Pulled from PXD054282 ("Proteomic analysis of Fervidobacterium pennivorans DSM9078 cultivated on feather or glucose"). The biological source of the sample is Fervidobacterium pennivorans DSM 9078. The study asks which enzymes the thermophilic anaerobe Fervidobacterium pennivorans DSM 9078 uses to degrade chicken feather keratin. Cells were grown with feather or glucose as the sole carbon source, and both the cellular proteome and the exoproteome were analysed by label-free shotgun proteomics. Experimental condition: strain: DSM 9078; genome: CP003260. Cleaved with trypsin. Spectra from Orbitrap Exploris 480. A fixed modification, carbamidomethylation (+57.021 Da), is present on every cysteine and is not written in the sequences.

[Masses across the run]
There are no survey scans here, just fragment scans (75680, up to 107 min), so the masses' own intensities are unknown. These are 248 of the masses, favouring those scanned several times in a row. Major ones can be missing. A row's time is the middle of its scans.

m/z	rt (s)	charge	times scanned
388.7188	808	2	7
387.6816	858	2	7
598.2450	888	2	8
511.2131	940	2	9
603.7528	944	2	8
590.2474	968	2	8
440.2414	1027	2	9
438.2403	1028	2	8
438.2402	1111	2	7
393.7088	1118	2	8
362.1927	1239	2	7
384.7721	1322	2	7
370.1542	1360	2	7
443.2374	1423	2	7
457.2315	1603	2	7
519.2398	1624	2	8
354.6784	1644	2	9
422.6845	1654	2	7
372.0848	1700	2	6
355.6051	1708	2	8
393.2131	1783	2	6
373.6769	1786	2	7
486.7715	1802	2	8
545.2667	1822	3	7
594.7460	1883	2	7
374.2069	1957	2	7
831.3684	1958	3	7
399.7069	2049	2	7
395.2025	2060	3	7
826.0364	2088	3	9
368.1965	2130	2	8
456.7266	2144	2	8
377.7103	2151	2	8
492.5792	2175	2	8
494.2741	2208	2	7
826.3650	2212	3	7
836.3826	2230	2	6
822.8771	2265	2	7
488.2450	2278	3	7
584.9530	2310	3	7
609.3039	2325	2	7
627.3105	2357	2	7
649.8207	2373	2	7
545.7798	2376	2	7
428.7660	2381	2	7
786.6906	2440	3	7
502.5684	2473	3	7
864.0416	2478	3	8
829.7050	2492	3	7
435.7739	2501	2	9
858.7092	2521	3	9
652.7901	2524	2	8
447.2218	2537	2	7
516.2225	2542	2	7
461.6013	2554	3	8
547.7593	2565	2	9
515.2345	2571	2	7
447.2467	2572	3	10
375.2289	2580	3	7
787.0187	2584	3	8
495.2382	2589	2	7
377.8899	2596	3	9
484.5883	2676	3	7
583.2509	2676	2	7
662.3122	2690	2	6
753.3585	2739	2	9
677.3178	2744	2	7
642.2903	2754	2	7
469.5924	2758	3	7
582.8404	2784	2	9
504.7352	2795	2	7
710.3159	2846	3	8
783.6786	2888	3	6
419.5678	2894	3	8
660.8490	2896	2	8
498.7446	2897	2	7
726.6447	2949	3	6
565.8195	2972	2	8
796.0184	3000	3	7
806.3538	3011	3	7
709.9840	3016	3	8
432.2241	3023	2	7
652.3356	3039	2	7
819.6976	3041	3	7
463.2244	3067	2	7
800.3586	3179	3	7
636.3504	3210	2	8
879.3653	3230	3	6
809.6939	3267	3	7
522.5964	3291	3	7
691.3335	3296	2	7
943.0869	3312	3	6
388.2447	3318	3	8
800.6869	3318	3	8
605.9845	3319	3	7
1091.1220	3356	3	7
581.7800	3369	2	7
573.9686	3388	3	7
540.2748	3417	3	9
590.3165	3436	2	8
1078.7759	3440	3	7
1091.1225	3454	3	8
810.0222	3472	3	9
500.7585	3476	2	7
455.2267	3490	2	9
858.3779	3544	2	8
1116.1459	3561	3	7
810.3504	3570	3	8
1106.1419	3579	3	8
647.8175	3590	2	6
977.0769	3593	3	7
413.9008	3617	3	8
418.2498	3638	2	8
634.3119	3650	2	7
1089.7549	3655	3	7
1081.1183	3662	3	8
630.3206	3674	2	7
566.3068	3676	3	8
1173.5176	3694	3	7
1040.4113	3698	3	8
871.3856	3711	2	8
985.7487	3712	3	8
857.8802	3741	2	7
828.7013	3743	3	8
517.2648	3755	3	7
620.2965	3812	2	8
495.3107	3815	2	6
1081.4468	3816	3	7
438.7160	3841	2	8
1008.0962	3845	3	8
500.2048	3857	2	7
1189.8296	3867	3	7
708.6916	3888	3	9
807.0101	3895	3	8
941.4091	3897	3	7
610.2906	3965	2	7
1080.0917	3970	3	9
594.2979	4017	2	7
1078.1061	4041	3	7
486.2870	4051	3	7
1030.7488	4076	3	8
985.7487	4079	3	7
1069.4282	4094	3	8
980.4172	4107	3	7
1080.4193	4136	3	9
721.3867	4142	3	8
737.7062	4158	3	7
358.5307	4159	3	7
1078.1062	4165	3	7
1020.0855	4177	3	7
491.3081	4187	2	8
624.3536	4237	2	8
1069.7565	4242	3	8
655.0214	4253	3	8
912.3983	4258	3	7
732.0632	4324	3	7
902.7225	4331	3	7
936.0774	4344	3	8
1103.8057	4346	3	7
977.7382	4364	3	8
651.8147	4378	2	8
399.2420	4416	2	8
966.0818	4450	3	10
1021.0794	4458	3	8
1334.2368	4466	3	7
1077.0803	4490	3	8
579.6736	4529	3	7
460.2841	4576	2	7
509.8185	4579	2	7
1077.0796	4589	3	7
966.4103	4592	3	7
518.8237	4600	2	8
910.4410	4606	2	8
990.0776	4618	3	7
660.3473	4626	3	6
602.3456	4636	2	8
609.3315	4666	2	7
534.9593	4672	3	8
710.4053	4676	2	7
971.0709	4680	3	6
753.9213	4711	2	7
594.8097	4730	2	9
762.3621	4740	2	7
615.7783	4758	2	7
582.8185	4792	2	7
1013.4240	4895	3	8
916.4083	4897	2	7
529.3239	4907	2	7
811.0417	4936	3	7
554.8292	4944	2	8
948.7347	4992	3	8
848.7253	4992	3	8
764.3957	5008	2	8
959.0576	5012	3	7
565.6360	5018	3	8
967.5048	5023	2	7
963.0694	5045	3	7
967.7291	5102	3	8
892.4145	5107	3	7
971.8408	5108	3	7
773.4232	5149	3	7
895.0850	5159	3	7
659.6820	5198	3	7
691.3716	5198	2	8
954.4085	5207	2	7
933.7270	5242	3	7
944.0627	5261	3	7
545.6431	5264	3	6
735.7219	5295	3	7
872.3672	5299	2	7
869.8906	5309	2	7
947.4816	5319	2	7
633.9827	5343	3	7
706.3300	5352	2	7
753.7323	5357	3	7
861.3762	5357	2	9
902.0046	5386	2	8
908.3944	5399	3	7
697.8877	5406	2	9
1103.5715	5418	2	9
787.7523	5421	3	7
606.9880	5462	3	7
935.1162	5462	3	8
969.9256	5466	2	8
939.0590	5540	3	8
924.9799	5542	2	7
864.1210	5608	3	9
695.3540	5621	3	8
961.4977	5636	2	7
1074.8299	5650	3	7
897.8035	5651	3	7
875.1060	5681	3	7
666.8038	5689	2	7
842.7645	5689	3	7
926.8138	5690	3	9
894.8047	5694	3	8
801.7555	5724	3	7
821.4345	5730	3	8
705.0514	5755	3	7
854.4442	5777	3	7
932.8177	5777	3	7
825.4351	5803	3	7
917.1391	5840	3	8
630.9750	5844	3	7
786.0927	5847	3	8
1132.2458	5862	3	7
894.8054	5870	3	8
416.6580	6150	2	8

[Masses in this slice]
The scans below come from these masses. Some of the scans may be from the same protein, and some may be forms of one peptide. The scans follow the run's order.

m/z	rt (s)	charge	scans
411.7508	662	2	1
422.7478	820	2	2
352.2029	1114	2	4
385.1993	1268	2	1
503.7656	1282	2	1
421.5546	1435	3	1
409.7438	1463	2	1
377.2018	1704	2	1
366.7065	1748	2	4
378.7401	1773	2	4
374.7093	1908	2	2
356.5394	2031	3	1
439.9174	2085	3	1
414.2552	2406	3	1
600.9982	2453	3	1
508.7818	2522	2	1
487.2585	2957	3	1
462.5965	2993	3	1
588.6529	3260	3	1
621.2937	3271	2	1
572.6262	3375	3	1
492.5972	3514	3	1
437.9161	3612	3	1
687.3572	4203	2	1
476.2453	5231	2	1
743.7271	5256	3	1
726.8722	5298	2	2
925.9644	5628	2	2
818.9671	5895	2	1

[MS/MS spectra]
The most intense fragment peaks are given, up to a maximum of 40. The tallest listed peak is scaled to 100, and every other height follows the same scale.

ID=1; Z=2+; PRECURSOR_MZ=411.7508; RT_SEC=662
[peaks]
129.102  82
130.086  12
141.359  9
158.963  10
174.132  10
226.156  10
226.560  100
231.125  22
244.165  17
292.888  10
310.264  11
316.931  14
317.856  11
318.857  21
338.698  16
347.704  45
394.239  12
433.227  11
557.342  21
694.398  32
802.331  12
Match: KHGKQPK
Assignment confidence: 98%
Source protein: Amino acid/amide ABC transporter ATP-binding protein 1, HAAT family (Ferpe_1494, H9UDH0)
Identified fragments:
ion	m/z
y2	244.165
y5	557.342
y6	694.398
y6(2+)	347.704
b6(2+)	338.698
y1-18	129.102
y1-17	130.086
y2-18	226.156

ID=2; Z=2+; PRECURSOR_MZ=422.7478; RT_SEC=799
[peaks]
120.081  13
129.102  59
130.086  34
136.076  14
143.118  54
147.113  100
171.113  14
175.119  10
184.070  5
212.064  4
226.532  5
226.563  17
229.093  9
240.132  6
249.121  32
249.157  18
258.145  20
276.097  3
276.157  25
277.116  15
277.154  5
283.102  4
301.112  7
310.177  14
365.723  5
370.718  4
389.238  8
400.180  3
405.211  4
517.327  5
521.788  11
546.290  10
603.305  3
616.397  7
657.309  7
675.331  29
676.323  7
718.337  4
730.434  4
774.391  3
Match: NNVKLEK
Assignment confidence: 99%
Source protein: Actin-like ATPase involved in cell division (Ferpe_0455, H9UAQ1)
Identified fragments:
ion	m/z
y1	147.113
y2	276.157
y3	389.238
y4	517.327
y5	616.397
y6	730.434
y6(2+)	365.723
b2	229.093
y1-18	129.102
y1-17	130.086
y2-18	258.145
b2-17	212.064

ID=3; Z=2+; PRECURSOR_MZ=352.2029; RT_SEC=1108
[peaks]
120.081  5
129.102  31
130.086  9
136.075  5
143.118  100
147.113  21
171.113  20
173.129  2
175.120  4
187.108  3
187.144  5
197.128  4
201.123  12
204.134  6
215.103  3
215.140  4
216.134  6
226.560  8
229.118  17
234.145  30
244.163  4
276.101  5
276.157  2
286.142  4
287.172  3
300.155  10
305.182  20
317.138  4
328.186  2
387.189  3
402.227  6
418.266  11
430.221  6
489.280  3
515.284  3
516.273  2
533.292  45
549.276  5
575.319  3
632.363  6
Match: AVDLASK
Assignment confidence: 99%
Source protein: Coenzyme A biosynthesis bifunctional protein CoaBC (coaBC, H9UDH5)
Identified fragments:
ion	m/z
y1	147.113
y2	234.145
y3	305.182
y4	418.266
y5	533.292
y6	632.363
b2	171.113
b3	286.142
y1-18	129.102
y1-17	130.086
y2-18	216.134
y3-18	287.172
y4-17(2+)	201.123
y5-18	515.284
a2	143.118
internal VD-28	187.108
internal VD	215.103
internal DL	229.118
internal DLA	300.155
internal VDL	328.186
internal DLAS	387.189

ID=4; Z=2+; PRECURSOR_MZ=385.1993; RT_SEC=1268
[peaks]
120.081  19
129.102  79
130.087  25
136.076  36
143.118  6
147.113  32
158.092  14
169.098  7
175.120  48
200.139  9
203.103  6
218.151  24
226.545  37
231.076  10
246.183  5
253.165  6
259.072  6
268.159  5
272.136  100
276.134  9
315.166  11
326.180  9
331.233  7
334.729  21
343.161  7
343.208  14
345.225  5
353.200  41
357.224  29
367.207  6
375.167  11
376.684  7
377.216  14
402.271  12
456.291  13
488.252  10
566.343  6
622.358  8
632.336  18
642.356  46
Match: M(ox)GYAIAK
Assignment confidence: 99%
Source protein: Coenzyme A biosynthesis bifunctional protein CoaBC (coaBC, H9UDH5)
Identified fragments:
ion	m/z
y1	147.113
y2	218.151
y3	331.233
y4	402.271
y6	622.358
y1-18	129.102
y1-17	130.087
y2-18	200.139
b4-64	375.167
b5-64	488.252
precursor-64(2+)	353.200
precursor-17(2+)	376.684
immonium Y	136.076

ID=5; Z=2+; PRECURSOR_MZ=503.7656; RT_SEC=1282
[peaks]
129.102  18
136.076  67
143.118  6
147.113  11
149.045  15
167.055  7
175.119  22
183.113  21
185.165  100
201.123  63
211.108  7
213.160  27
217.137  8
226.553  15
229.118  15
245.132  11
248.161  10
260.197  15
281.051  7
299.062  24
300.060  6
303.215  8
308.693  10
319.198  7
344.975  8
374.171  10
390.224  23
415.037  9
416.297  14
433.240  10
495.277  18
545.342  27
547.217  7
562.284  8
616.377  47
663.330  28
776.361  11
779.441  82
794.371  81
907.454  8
Match: VIMTENATK
Assignment confidence: 99%
Source protein: Coenzyme A biosynthesis bifunctional protein CoaBC (coaBC, H9UDH5)
Identified fragments:
ion	m/z
y1	147.113
y2	248.161
y3	319.198
y4	433.240
y5	562.284
y6	663.330
y7	794.371
y8	907.454
b2	213.160
y1-18	129.102
y7-18	776.361
a2	185.165
Probably co-isolated: EVYAEIKR (2+), giving y1 175.119, b2 229.118, y2 303.215, y3 416.297, y4 545.342, y5 616.377, y6 779.441

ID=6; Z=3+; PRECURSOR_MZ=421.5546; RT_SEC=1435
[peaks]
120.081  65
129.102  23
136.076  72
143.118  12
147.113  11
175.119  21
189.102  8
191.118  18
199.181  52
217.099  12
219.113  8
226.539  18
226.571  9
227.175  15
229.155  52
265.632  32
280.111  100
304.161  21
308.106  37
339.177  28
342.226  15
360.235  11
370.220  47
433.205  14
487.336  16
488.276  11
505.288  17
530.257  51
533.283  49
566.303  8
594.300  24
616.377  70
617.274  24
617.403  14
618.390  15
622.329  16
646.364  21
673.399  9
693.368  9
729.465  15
Match: no confident match

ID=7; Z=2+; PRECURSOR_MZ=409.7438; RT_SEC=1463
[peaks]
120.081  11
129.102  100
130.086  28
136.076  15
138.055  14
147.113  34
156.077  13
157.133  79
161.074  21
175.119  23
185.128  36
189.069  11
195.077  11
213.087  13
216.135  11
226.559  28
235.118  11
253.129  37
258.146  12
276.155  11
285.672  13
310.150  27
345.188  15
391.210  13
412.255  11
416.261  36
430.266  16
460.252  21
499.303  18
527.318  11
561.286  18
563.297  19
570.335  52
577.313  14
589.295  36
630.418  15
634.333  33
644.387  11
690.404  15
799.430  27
Match: GMELLKK
Assignment confidence: 35%
Source protein: Amino acid/amide ABC transporter ATP-binding protein 1, HAAT family (Ferpe_1494, H9UDH0), if the peptide is right
Identified fragments:
ion	m/z
y1	147.113
y5	630.418
b2	189.069
y1-18	129.102
y1-17	130.086
a2	161.074

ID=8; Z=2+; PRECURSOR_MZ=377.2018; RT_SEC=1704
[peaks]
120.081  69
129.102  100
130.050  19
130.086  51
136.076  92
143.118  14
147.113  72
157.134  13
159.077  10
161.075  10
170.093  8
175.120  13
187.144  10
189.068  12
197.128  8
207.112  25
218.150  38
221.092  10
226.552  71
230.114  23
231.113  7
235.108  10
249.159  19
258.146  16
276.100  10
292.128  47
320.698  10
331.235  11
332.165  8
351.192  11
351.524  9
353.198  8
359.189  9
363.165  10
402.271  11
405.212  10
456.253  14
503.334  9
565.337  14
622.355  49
Compared with scan 4, this peptide measures about 16.00 Da lighter. Recurring here: scan 4's y1, y2, y3, y4 and y6.
Match: MGYAIAK
Assignment confidence: 99%
Source protein: Coenzyme A biosynthesis bifunctional protein CoaBC (coaBC, H9UDH5)
Identified fragments:
ion	m/z
y1	147.113
y2	218.150
y3	331.235
y4	402.271
y5	565.337
y6	622.355
b2	189.068
y1-18	129.102
y1-17	130.086
a2	161.075
internal GYA	292.128
internal GYAI	405.212
immonium Y	136.076

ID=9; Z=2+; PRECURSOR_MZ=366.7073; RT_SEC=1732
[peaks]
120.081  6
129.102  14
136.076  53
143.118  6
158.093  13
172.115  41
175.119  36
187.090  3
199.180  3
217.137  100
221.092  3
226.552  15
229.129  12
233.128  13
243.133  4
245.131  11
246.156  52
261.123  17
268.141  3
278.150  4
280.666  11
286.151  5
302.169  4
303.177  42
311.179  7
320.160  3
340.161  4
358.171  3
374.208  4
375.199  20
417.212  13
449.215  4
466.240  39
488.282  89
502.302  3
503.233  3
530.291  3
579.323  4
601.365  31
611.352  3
Match: no confident match

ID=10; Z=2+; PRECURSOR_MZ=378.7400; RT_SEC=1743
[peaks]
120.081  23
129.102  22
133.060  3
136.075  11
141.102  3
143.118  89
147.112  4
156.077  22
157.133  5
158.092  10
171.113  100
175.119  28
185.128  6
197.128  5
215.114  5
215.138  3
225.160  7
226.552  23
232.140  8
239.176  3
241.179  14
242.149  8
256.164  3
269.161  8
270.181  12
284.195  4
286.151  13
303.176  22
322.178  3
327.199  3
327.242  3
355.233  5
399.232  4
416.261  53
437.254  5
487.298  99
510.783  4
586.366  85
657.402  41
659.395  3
Match: VAVALAGR
Assignment confidence: 99%
Source protein: Actin-like ATPase involved in cell division (Ferpe_0455, H9UAQ1)
Identified fragments:
ion	m/z
y1	175.119
y2	232.140
y3	303.176
y4	416.261
y5	487.298
y6	586.366
y7	657.402
b2	171.113
b3	270.181
y1-17	158.092
y2-17	215.114
y3-17	286.151
y4-17	399.232
a2	143.118
internal AL-28	157.133
internal AL	185.128
internal AVA	242.149
internal ALA	256.164
internal VAL	284.195
internal AVAL	355.233

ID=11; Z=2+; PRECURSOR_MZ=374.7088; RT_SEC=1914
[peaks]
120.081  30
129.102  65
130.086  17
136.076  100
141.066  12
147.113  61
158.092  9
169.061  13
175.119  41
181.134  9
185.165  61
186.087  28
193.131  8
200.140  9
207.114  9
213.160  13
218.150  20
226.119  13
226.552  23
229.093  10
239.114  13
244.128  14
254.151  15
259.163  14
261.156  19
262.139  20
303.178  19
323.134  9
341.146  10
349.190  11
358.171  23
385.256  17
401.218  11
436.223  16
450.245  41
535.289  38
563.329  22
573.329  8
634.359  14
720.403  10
Match: no confident match

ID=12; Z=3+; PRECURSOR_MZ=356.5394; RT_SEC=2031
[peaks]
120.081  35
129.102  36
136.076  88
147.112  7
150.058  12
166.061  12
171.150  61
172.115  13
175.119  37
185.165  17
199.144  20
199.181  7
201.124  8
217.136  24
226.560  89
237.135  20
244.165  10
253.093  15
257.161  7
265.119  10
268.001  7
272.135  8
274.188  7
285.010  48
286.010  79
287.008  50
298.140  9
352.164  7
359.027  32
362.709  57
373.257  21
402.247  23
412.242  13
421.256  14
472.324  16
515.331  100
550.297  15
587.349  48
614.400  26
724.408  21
Match: MIVHDVVVR
Assignment confidence: 99%
Source protein: Actin-like ATPase involved in cell division (Ferpe_0455, H9UAQ1)
Identified fragments:
ion	m/z
y1	175.119
y2	274.188
y3	373.257
y4	472.324
y5	587.349
y6	724.408
y6(2+)	362.709
y7(2+)	412.242
y2-17	257.161
a2	217.136
internal VHD	352.164

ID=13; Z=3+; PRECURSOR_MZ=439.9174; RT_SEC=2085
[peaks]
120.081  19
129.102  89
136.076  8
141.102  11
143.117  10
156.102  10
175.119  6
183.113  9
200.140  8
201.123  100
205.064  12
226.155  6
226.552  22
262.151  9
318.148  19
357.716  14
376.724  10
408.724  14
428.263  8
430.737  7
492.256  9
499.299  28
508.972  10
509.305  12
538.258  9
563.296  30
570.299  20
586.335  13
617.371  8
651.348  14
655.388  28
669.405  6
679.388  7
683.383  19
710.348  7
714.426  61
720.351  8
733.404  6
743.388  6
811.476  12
Match: AVSIVKSELESR
Assignment confidence: 50%
Source protein: Actin-like ATPase involved in cell division (Ferpe_0455, H9UAQ1), if the peptide is right
Identified fragments:
ion	m/z
y1	175.119
y2	262.151
y6	720.351
a2	143.117
Probably co-isolated: M(ox)GIAAVM(ox)R (2+), giving b2 205.064, b3 318.148, y4 492.256, y5 563.296, y7 733.404

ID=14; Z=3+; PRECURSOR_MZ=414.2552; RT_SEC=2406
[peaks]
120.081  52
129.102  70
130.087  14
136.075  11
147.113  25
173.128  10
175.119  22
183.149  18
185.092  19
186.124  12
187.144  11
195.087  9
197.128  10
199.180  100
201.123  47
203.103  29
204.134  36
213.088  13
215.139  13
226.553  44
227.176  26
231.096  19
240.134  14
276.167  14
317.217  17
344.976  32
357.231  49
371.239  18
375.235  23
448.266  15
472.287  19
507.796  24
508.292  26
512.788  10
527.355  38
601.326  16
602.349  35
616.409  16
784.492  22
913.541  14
Match: ILTEEKPLLGK
Assignment confidence: 99%
Source protein: Coenzyme A biosynthesis bifunctional protein CoaBC (coaBC, H9UDH5)
Identified fragments:
ion	m/z
y1	147.113
y2	204.134
y3	317.217
y5	527.355
y7	784.492
y8	913.541
y9(2+)	507.796
b2	227.176
y1-18	129.102
y1-17	130.087
y2-18	186.124
y8-18(2+)	448.266
a2	199.180

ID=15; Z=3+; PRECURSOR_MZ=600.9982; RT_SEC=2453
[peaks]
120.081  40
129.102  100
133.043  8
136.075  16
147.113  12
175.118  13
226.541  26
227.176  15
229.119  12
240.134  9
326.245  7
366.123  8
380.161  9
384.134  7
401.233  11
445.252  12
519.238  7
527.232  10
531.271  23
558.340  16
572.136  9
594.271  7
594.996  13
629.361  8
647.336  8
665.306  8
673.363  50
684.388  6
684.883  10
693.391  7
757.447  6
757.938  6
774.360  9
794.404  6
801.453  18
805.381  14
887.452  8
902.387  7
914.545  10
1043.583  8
Match: GTEKQTLELKDLAQAR
Assignment confidence: 99%
Source protein: Periplasmic protein involved in polysaccharide export (Ferpe_0100, H9U9R9)
Identified fragments:
ion	m/z
y1	175.118
y4	445.252
y5	558.340
y6	673.363
y7	801.453
y7(2+)	401.233
y8	914.545
y9	1043.583
y11(2+)	629.361
y12(2+)	693.391
y13(2+)	757.447
b8	887.452
y12-18(2+)	684.388
y12-17(2+)	684.883
precursor-18(3+)	594.996

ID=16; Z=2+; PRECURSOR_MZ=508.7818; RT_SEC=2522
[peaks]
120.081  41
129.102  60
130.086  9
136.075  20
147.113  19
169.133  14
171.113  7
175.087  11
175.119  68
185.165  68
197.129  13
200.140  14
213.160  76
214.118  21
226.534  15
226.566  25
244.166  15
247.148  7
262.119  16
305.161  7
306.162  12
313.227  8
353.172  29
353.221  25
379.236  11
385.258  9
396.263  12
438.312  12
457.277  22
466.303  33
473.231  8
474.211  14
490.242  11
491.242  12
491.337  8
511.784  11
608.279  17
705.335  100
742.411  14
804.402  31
Match: VIVPTMNSR
Assignment confidence: 95%
Source protein: Coenzyme A biosynthesis bifunctional protein CoaBC (coaBC, H9UDH5)
Identified fragments:
ion	m/z
y1	175.119
y5	608.279
y6	705.335
y6(2+)	353.172
y7	804.402
b2	213.160
a2	185.165
internal VP-28	169.133
internal VP	197.129

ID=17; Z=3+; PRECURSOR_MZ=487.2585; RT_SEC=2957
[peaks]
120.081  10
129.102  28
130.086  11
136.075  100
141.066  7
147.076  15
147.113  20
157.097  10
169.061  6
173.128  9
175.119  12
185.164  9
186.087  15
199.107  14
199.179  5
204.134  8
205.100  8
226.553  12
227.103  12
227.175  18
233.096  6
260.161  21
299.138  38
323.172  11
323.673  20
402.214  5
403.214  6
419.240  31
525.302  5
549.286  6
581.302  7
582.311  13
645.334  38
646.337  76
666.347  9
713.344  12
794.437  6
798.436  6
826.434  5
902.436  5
Match: TMIVITDAPAHYK
Assignment confidence: 90%
Source protein: von Willebrand factor type A-like protein (Ferpe_0338, H9UAD6)
Identified fragments:
ion	m/z
y1	147.113
y8	902.436
b2	233.096
y1-18	129.102
y1-17	130.086
y2-17(2+)	147.076
y10-17(2+)	549.286
a2	205.100
immonium Y	136.075

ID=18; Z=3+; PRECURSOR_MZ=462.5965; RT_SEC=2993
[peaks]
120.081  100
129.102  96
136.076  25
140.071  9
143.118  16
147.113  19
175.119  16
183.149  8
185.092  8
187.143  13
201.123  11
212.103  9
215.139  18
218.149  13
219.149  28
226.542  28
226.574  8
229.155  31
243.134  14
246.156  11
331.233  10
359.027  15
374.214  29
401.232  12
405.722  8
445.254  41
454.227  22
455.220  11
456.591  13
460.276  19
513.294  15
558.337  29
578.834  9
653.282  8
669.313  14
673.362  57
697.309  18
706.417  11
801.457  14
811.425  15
Compared with scan 15, the neutral mass is about 415.21 Da lighter. The peaks in common include that scan's y1, y4, y5, y6, y7 and y7(2+).
Match: QTLELKDLAQAR
Assignment confidence: 99%
Source protein: Periplasmic protein involved in polysaccharide export (Ferpe_0100, H9U9R9)
Identified fragments:
ion	m/z
y1	175.119
y2	246.156
y3	374.214
y4	445.254
y5	558.337
y6	673.362
y7	801.457
y7(2+)	401.232
y10(2+)	578.834
y9-18(2+)	513.294
b2-18	212.103
b4-18	454.227
b7-17	811.425
b7-18(2+)	405.722
precursor-18(3+)	456.591

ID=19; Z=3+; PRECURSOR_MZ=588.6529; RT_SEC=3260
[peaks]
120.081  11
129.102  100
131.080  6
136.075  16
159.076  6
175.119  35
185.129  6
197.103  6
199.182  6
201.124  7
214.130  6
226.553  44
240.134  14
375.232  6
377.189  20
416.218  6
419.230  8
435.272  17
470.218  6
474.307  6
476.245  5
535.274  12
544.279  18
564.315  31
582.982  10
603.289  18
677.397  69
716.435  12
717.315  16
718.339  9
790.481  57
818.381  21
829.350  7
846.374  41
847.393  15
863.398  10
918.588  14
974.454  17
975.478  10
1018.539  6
Match: GRYPENEKIIEFIR
Assignment confidence: 99%
Source protein: Coenzyme A biosynthesis bifunctional protein CoaBC (coaBC, H9UDH5)
Identified fragments:
ion	m/z
y1	175.119
y3	435.272
y4	564.315
y5	677.397
y6	790.481
y7	918.588
b2	214.130
b3	377.189
b5	603.289
b7	846.374
b9(2+)	544.279
b2-17	197.103
b7-17	829.350
b9-18(2+)	535.274
a7	818.381
precursor-17(3+)	582.982
immonium F	120.081
immonium Y	136.075

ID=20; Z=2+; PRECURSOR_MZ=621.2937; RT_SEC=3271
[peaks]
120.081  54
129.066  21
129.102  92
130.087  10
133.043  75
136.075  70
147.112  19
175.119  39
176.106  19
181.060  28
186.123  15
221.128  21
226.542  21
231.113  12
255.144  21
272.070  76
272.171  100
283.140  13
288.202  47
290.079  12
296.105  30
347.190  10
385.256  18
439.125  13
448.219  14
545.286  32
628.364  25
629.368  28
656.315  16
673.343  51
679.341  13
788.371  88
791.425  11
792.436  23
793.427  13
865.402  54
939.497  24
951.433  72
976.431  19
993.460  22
Match: FTQGEEFDLR
Assignment confidence: 99%
Source protein: Periplasmic protein involved in polysaccharide export (Ferpe_0100, H9U9R9)
Identified fragments:
ion	m/z
y1	175.119
y2	288.202
y5	679.341
y7	865.402
y8	993.460
y8-17	976.431
b2-18	231.113
a2	221.128
immonium F	120.081

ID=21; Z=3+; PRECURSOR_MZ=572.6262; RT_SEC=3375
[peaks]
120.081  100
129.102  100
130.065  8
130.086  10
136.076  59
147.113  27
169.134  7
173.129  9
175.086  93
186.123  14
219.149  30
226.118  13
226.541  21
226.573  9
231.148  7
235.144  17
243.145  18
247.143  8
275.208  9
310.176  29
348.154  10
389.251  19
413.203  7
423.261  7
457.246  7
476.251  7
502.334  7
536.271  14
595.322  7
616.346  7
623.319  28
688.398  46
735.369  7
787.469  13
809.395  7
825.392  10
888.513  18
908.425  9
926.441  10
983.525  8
Match: VFEDNKEQGFVLYK
Assignment confidence: 90%
Source protein: von Willebrand factor type A-like protein (Ferpe_0338, H9UAD6)
Identified fragments:
ion	m/z
y1	147.113
y2	310.176
y3	423.261
y8	983.525
y12(2+)	735.369
b2	247.143
y1-18	129.102
y1-17	130.086
a2	219.149
immonium F	120.081
immonium Y	136.076

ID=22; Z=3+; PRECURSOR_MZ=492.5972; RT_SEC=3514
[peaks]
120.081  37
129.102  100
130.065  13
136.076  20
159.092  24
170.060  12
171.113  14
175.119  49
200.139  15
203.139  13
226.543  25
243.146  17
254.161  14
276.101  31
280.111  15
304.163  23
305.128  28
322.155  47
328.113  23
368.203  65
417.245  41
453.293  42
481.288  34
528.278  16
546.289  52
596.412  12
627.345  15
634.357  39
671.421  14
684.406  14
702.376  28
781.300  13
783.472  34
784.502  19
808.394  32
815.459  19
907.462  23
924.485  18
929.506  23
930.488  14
Match: KIAGLLVDMDESGK
Assignment confidence: 60%
Source protein: Actin-like ATPase involved in cell division (Ferpe_0455, H9UAQ1), if the peptide is right
Identified fragments:
ion	m/z
y7	781.300
b6	596.412
y1-18	129.102

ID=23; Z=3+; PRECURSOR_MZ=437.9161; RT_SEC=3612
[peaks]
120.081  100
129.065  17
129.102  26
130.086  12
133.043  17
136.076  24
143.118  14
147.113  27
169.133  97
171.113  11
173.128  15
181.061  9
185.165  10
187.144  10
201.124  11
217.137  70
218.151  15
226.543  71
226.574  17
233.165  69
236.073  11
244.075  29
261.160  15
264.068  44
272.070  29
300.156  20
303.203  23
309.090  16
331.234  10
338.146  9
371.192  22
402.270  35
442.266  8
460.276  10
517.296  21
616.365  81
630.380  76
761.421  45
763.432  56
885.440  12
Match: LTVILIEHDMK
Assignment confidence: 90%
Source protein: Amino acid/amide ABC transporter ATP-binding protein 1, HAAT family (Ferpe_1494, H9UDH0)
Identified fragments:
ion	m/z
y1	147.113
y7	885.440
b8(2+)	460.276
y1-18	129.102
y1-17	130.086
a2	187.144
Probably co-isolated: LFVDVGVK (2+), giving b2 261.160, y3 303.203, y4 402.270, y5 517.296, y6 616.365, y7 763.432

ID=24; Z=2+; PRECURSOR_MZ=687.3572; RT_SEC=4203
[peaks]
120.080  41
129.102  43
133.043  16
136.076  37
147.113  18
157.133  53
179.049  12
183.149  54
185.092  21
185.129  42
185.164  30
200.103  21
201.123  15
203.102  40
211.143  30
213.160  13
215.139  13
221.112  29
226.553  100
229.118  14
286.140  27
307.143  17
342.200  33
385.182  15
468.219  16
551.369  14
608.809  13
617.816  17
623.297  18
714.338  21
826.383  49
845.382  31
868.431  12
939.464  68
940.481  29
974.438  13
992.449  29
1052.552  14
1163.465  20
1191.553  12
Match: LAHGFADNLLTTT
Assignment confidence: 85%
Source protein: Coenzyme A biosynthesis bifunctional protein CoaBC (coaBC, H9UDH5)
Identified fragments:
ion	m/z
y2	221.112
b2	185.129
b8	826.383
b9	939.464
b10	1052.552
y2-18	203.102
a2	157.133
immonium F	120.080

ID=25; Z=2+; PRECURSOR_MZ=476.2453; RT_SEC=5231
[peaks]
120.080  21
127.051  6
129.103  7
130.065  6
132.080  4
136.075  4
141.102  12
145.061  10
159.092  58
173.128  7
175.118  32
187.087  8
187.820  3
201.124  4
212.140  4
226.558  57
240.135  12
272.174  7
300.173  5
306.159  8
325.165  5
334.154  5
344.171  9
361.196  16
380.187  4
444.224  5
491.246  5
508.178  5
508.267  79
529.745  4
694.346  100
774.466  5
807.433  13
Match: GSLWFWR
Assignment confidence: 99%
Source protein: Amino acid/amide ABC transporter ATP-binding protein 1, HAAT family (Ferpe_1494, H9UDH0)
Identified fragments:
ion	m/z
y1	175.118
y2	361.196
y3	508.267
y4	694.346
y5	807.433
b2	145.061
b4	444.224
y2-17	344.171
b2-18	127.051
b3-18	240.135
internal SL-28	173.128
internal SL	201.124
internal LW-28	272.174
internal LW	300.173
internal WF-28	306.159
internal WF	334.154
immonium F	120.080
immonium W	159.092

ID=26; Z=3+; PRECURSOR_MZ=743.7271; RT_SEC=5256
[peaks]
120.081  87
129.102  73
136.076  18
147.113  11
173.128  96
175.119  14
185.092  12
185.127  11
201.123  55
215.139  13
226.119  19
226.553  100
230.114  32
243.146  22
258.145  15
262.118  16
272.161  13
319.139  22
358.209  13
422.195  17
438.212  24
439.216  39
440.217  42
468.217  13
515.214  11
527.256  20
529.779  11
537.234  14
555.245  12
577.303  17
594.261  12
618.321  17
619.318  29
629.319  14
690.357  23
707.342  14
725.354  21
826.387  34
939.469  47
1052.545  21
Compared with scan 24, the neutral mass is about 855.46 Da heavier. Recurring here: scan 24's b2, b8, b9 and b10.
Match: LAHGFADNLLTTTALAFNKPN
Assignment confidence: 90%
Source protein: Coenzyme A biosynthesis bifunctional protein CoaBC (coaBC, H9UDH5)
Identified fragments:
ion	m/z
y2	230.114
y3	358.209
y5	619.318
y6	690.357
b2	185.127
b8	826.387
b9	939.469
b10	1052.545
b11(2+)	577.303
y10-18(2+)	529.779
immonium F	120.081

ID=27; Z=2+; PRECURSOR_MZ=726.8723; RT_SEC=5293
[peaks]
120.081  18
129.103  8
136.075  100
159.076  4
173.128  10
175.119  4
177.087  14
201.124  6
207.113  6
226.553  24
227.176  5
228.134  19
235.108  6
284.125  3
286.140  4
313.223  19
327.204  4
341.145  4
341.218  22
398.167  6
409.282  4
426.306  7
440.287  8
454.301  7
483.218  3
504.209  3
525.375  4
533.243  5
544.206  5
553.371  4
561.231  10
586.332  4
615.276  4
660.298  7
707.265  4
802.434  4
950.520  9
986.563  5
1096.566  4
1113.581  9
Match: LGGLIVGPENYYAS
Assignment confidence: 99%
Source protein: Periplasmic protein involved in polysaccharide export (Ferpe_0100, H9U9R9)
Identified fragments:
ion	m/z
y2	177.087
b3	228.134
b4	341.218
b5	454.301
b6	553.371
y2-18	159.076
b11-17	1096.566
a4	313.223
a5	426.306
a6	525.375
internal YA-28	207.113
internal LI	227.176
internal YA	235.108
internal GPE	284.125
internal PEN	341.145
internal GPEN	398.167
internal PENY	504.209
immonium Y	136.075

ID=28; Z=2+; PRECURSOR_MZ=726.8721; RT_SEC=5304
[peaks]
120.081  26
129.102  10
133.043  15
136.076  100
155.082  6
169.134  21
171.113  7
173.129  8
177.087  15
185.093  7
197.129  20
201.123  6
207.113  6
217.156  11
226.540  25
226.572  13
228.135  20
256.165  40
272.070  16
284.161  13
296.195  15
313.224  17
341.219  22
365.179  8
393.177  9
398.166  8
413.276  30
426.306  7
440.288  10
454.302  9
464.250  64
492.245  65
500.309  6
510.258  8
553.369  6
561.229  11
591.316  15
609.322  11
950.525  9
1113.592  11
The same precursor as scan 27 and at about the same time. Shared peaks include scan 27's b3, b4, b5, b6 and y2.
Match: LGGLIVGPENYYAS
Assignment confidence: 99%
Source protein: Periplasmic protein involved in polysaccharide export (Ferpe_0100, H9U9R9)
Identified fragments:
ion	m/z
y2	177.087
b2	171.113
b3	228.135
b4	341.219
b5	454.302
b6	553.369
b10	950.525
b11	1113.592
a4	313.224
a5	426.306
internal GPEN	398.166
immonium Y	136.076

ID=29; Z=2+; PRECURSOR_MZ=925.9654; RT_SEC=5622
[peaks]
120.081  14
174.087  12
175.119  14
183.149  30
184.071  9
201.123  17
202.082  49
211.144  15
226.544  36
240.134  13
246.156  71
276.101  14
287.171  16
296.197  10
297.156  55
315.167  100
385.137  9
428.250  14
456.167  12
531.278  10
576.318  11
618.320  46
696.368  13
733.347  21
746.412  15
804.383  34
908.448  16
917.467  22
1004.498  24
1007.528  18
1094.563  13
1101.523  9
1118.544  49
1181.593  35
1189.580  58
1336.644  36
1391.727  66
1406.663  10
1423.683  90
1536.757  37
Match: NSIISFANSLADSGLDAR
Assignment confidence: 99%
Source protein: von Willebrand factor type A-like protein (Ferpe_0338, H9UAD6)
Identified fragments:
ion	m/z
y1	175.119
y2	246.156
y6	618.320
y7	733.347
y8	804.383
y9	917.467
y10	1004.498
y11	1118.544
y12	1189.580
y13	1336.644
y14	1423.683
y15	1536.757
b2	202.082
b3	315.167
b4	428.250
y11-17	1101.523
y14-17	1406.663
b2-18	184.071
b3-18	297.156
a2	174.087
a3	287.171
internal SI	201.123
immonium F	120.081

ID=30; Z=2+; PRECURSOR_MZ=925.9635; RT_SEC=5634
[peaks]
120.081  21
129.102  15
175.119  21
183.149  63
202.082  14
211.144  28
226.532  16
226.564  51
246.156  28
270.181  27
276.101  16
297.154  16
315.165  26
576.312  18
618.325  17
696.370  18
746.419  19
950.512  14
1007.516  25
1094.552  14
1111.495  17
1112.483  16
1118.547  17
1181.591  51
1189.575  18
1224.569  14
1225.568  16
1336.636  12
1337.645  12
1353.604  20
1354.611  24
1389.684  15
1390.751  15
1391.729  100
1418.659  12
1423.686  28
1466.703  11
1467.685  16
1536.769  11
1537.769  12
Same precursor as scan 29 and at about the same time. The peaks in common include scan 29's y1, y2, y6, y11, y12, y13, y14 and y15.
Match: NSIISFANSLADSGLDAR
Assignment confidence: 99%
Source protein: von Willebrand factor type A-like protein (Ferpe_0338, H9UAD6)
Identified fragments:
ion	m/z
y1	175.119
y2	246.156
y6	618.325
y11	1118.547
y12	1189.575
y13	1336.636
y14	1423.686
y15	1536.769
b2	202.082
b3	315.165
b3-18	297.154
immonium F	120.081
y13 13C	1337.645
y15 13C	1537.769
Probably co-isolated: IGVLLELNCETDFVAR (2+), giving b3 270.181, y10 1224.569, y11 1353.604, y12 1466.703

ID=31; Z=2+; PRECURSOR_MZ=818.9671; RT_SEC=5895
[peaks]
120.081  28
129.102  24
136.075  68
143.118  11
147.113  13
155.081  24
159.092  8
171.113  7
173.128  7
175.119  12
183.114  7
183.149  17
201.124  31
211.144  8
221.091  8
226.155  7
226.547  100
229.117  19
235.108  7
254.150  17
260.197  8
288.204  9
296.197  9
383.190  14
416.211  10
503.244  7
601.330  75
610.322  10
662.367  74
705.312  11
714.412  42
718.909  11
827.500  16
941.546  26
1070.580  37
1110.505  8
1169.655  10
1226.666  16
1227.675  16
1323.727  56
Match: ISLPGVENLLPSELR
Assignment confidence: 99%
Source protein: von Willebrand factor type A-like protein (Ferpe_0338, H9UAD6)
Identified fragments:
ion	m/z
y1	175.119
y2	288.204
y5	601.330
y6	714.412
y7	827.500
y8	941.546
y9	1070.580
y10	1169.655
y11	1226.666
y12	1323.727
y12(2+)	662.367
y13(2+)	718.909
b2	201.124
b2-18	183.114
b3-18	296.197
a2	173.128
internal PG	155.081
internal LP-28	183.149
internal LP	211.144
internal VE	229.117
internal PGV	254.150
internal PGVE	383.190
internal PGVENL	610.322
y11 13C	1227.675

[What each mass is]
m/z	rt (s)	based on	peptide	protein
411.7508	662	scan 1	KHGKQPK	Amino acid/amide ABC transporter ATP-binding protein 1, HAAT family (H9UDH0)
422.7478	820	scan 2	NNVKLEK	Actin-like ATPase involved in cell division (H9UAQ1)
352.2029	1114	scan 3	AVDLASK	coaBC
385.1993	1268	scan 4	M(ox)GYAIAK	coaBC
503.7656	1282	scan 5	VIMTENATK	coaBC
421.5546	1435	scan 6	unlabelled	-
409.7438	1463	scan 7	GMELLKK (only a guess)	Amino acid/amide ABC transporter ATP-binding protein 1, HAAT family (H9UDH0), if the peptide is right
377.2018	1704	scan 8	MGYAIAK	coaBC
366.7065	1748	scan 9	unlabelled	-
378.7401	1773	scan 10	VAVALAGR	Actin-like ATPase involved in cell division (H9UAQ1)
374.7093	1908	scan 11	unlabelled	-
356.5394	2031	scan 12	MIVHDVVVR	Actin-like ATPase involved in cell division (H9UAQ1)
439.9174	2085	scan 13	AVSIVKSELESR (uncertain)	Actin-like ATPase involved in cell division (H9UAQ1), if the peptide is right
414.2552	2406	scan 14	ILTEEKPLLGK	coaBC
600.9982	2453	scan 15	GTEKQTLELKDLAQAR	Periplasmic protein involved in polysaccharide export (H9U9R9)
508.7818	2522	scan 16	VIVPTMNSR	coaBC
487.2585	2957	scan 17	TMIVITDAPAHYK	von Willebrand factor type A-like protein (H9UAD6)
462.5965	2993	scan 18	QTLELKDLAQAR	Periplasmic protein involved in polysaccharide export (H9U9R9)
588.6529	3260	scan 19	GRYPENEKIIEFIR	coaBC
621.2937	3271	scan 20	FTQGEEFDLR	Periplasmic protein involved in polysaccharide export (H9U9R9)
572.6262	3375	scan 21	VFEDNKEQGFVLYK	von Willebrand factor type A-like protein (H9UAD6)
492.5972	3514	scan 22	KIAGLLVDMDESGK (uncertain)	Actin-like ATPase involved in cell division (H9UAQ1), if the peptide is right
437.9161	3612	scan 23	LTVILIEHDMK	Amino acid/amide ABC transporter ATP-binding protein 1, HAAT family (H9UDH0)
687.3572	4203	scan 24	LAHGFADNLLTTT	coaBC
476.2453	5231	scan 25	GSLWFWR	Amino acid/amide ABC transporter ATP-binding protein 1, HAAT family (H9UDH0)
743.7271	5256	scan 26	LAHGFADNLLTTTALAFNKPN	coaBC
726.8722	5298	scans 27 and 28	LGGLIVGPENYYAS	Periplasmic protein involved in polysaccharide export (H9U9R9)
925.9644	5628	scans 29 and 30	NSIISFANSLADSGLDAR	von Willebrand factor type A-like protein (H9UAD6)
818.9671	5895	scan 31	ISLPGVENLLPSELR	von Willebrand factor type A-like protein (H9UAD6)

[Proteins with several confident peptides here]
- Scans 1, 23 and 25: 3 peptides of Amino acid/amide ABC transporter ATP-binding protein 1, HAAT family (Ferpe_1494, H9UDH0). These scans cover residues 133-139, 142-148 and 237-247 of its 293 residues. Scan 7 may belong here too.
- Scans 2, 10 and 12: 3 peptides of Actin-like ATPase involved in cell division (Ferpe_0455, H9UAQ1). These scans cover residues 25-33 and 66-80 of its 703 residues. Scans 13 and 22 may belong here too.
- Scans 3, 4, 5, 8, 14, 16, 19, 24 and 26: 8 peptides of Coenzyme A biosynthesis bifunctional protein CoaBC (coaBC, H9UDH5). These scans cover residues 16-22, 32-40, 92-112, 114-122, 159-183 and 210-216 of its 389 residues.
- Scans 15, 18, 20, 27 and 28: 4 peptides of Periplasmic protein involved in polysaccharide export (Ferpe_0100, H9U9R9). These scans cover residues 826-839, 898-907 and 1002-1017 of its 1148 residues.
- Scans 17, 21, 29, 30 and 31: 4 peptides of von Willebrand factor type A-like protein (Ferpe_0338, H9UAD6). These scans cover residues 76-104, 133-150 and 220-232 of its 348 residues.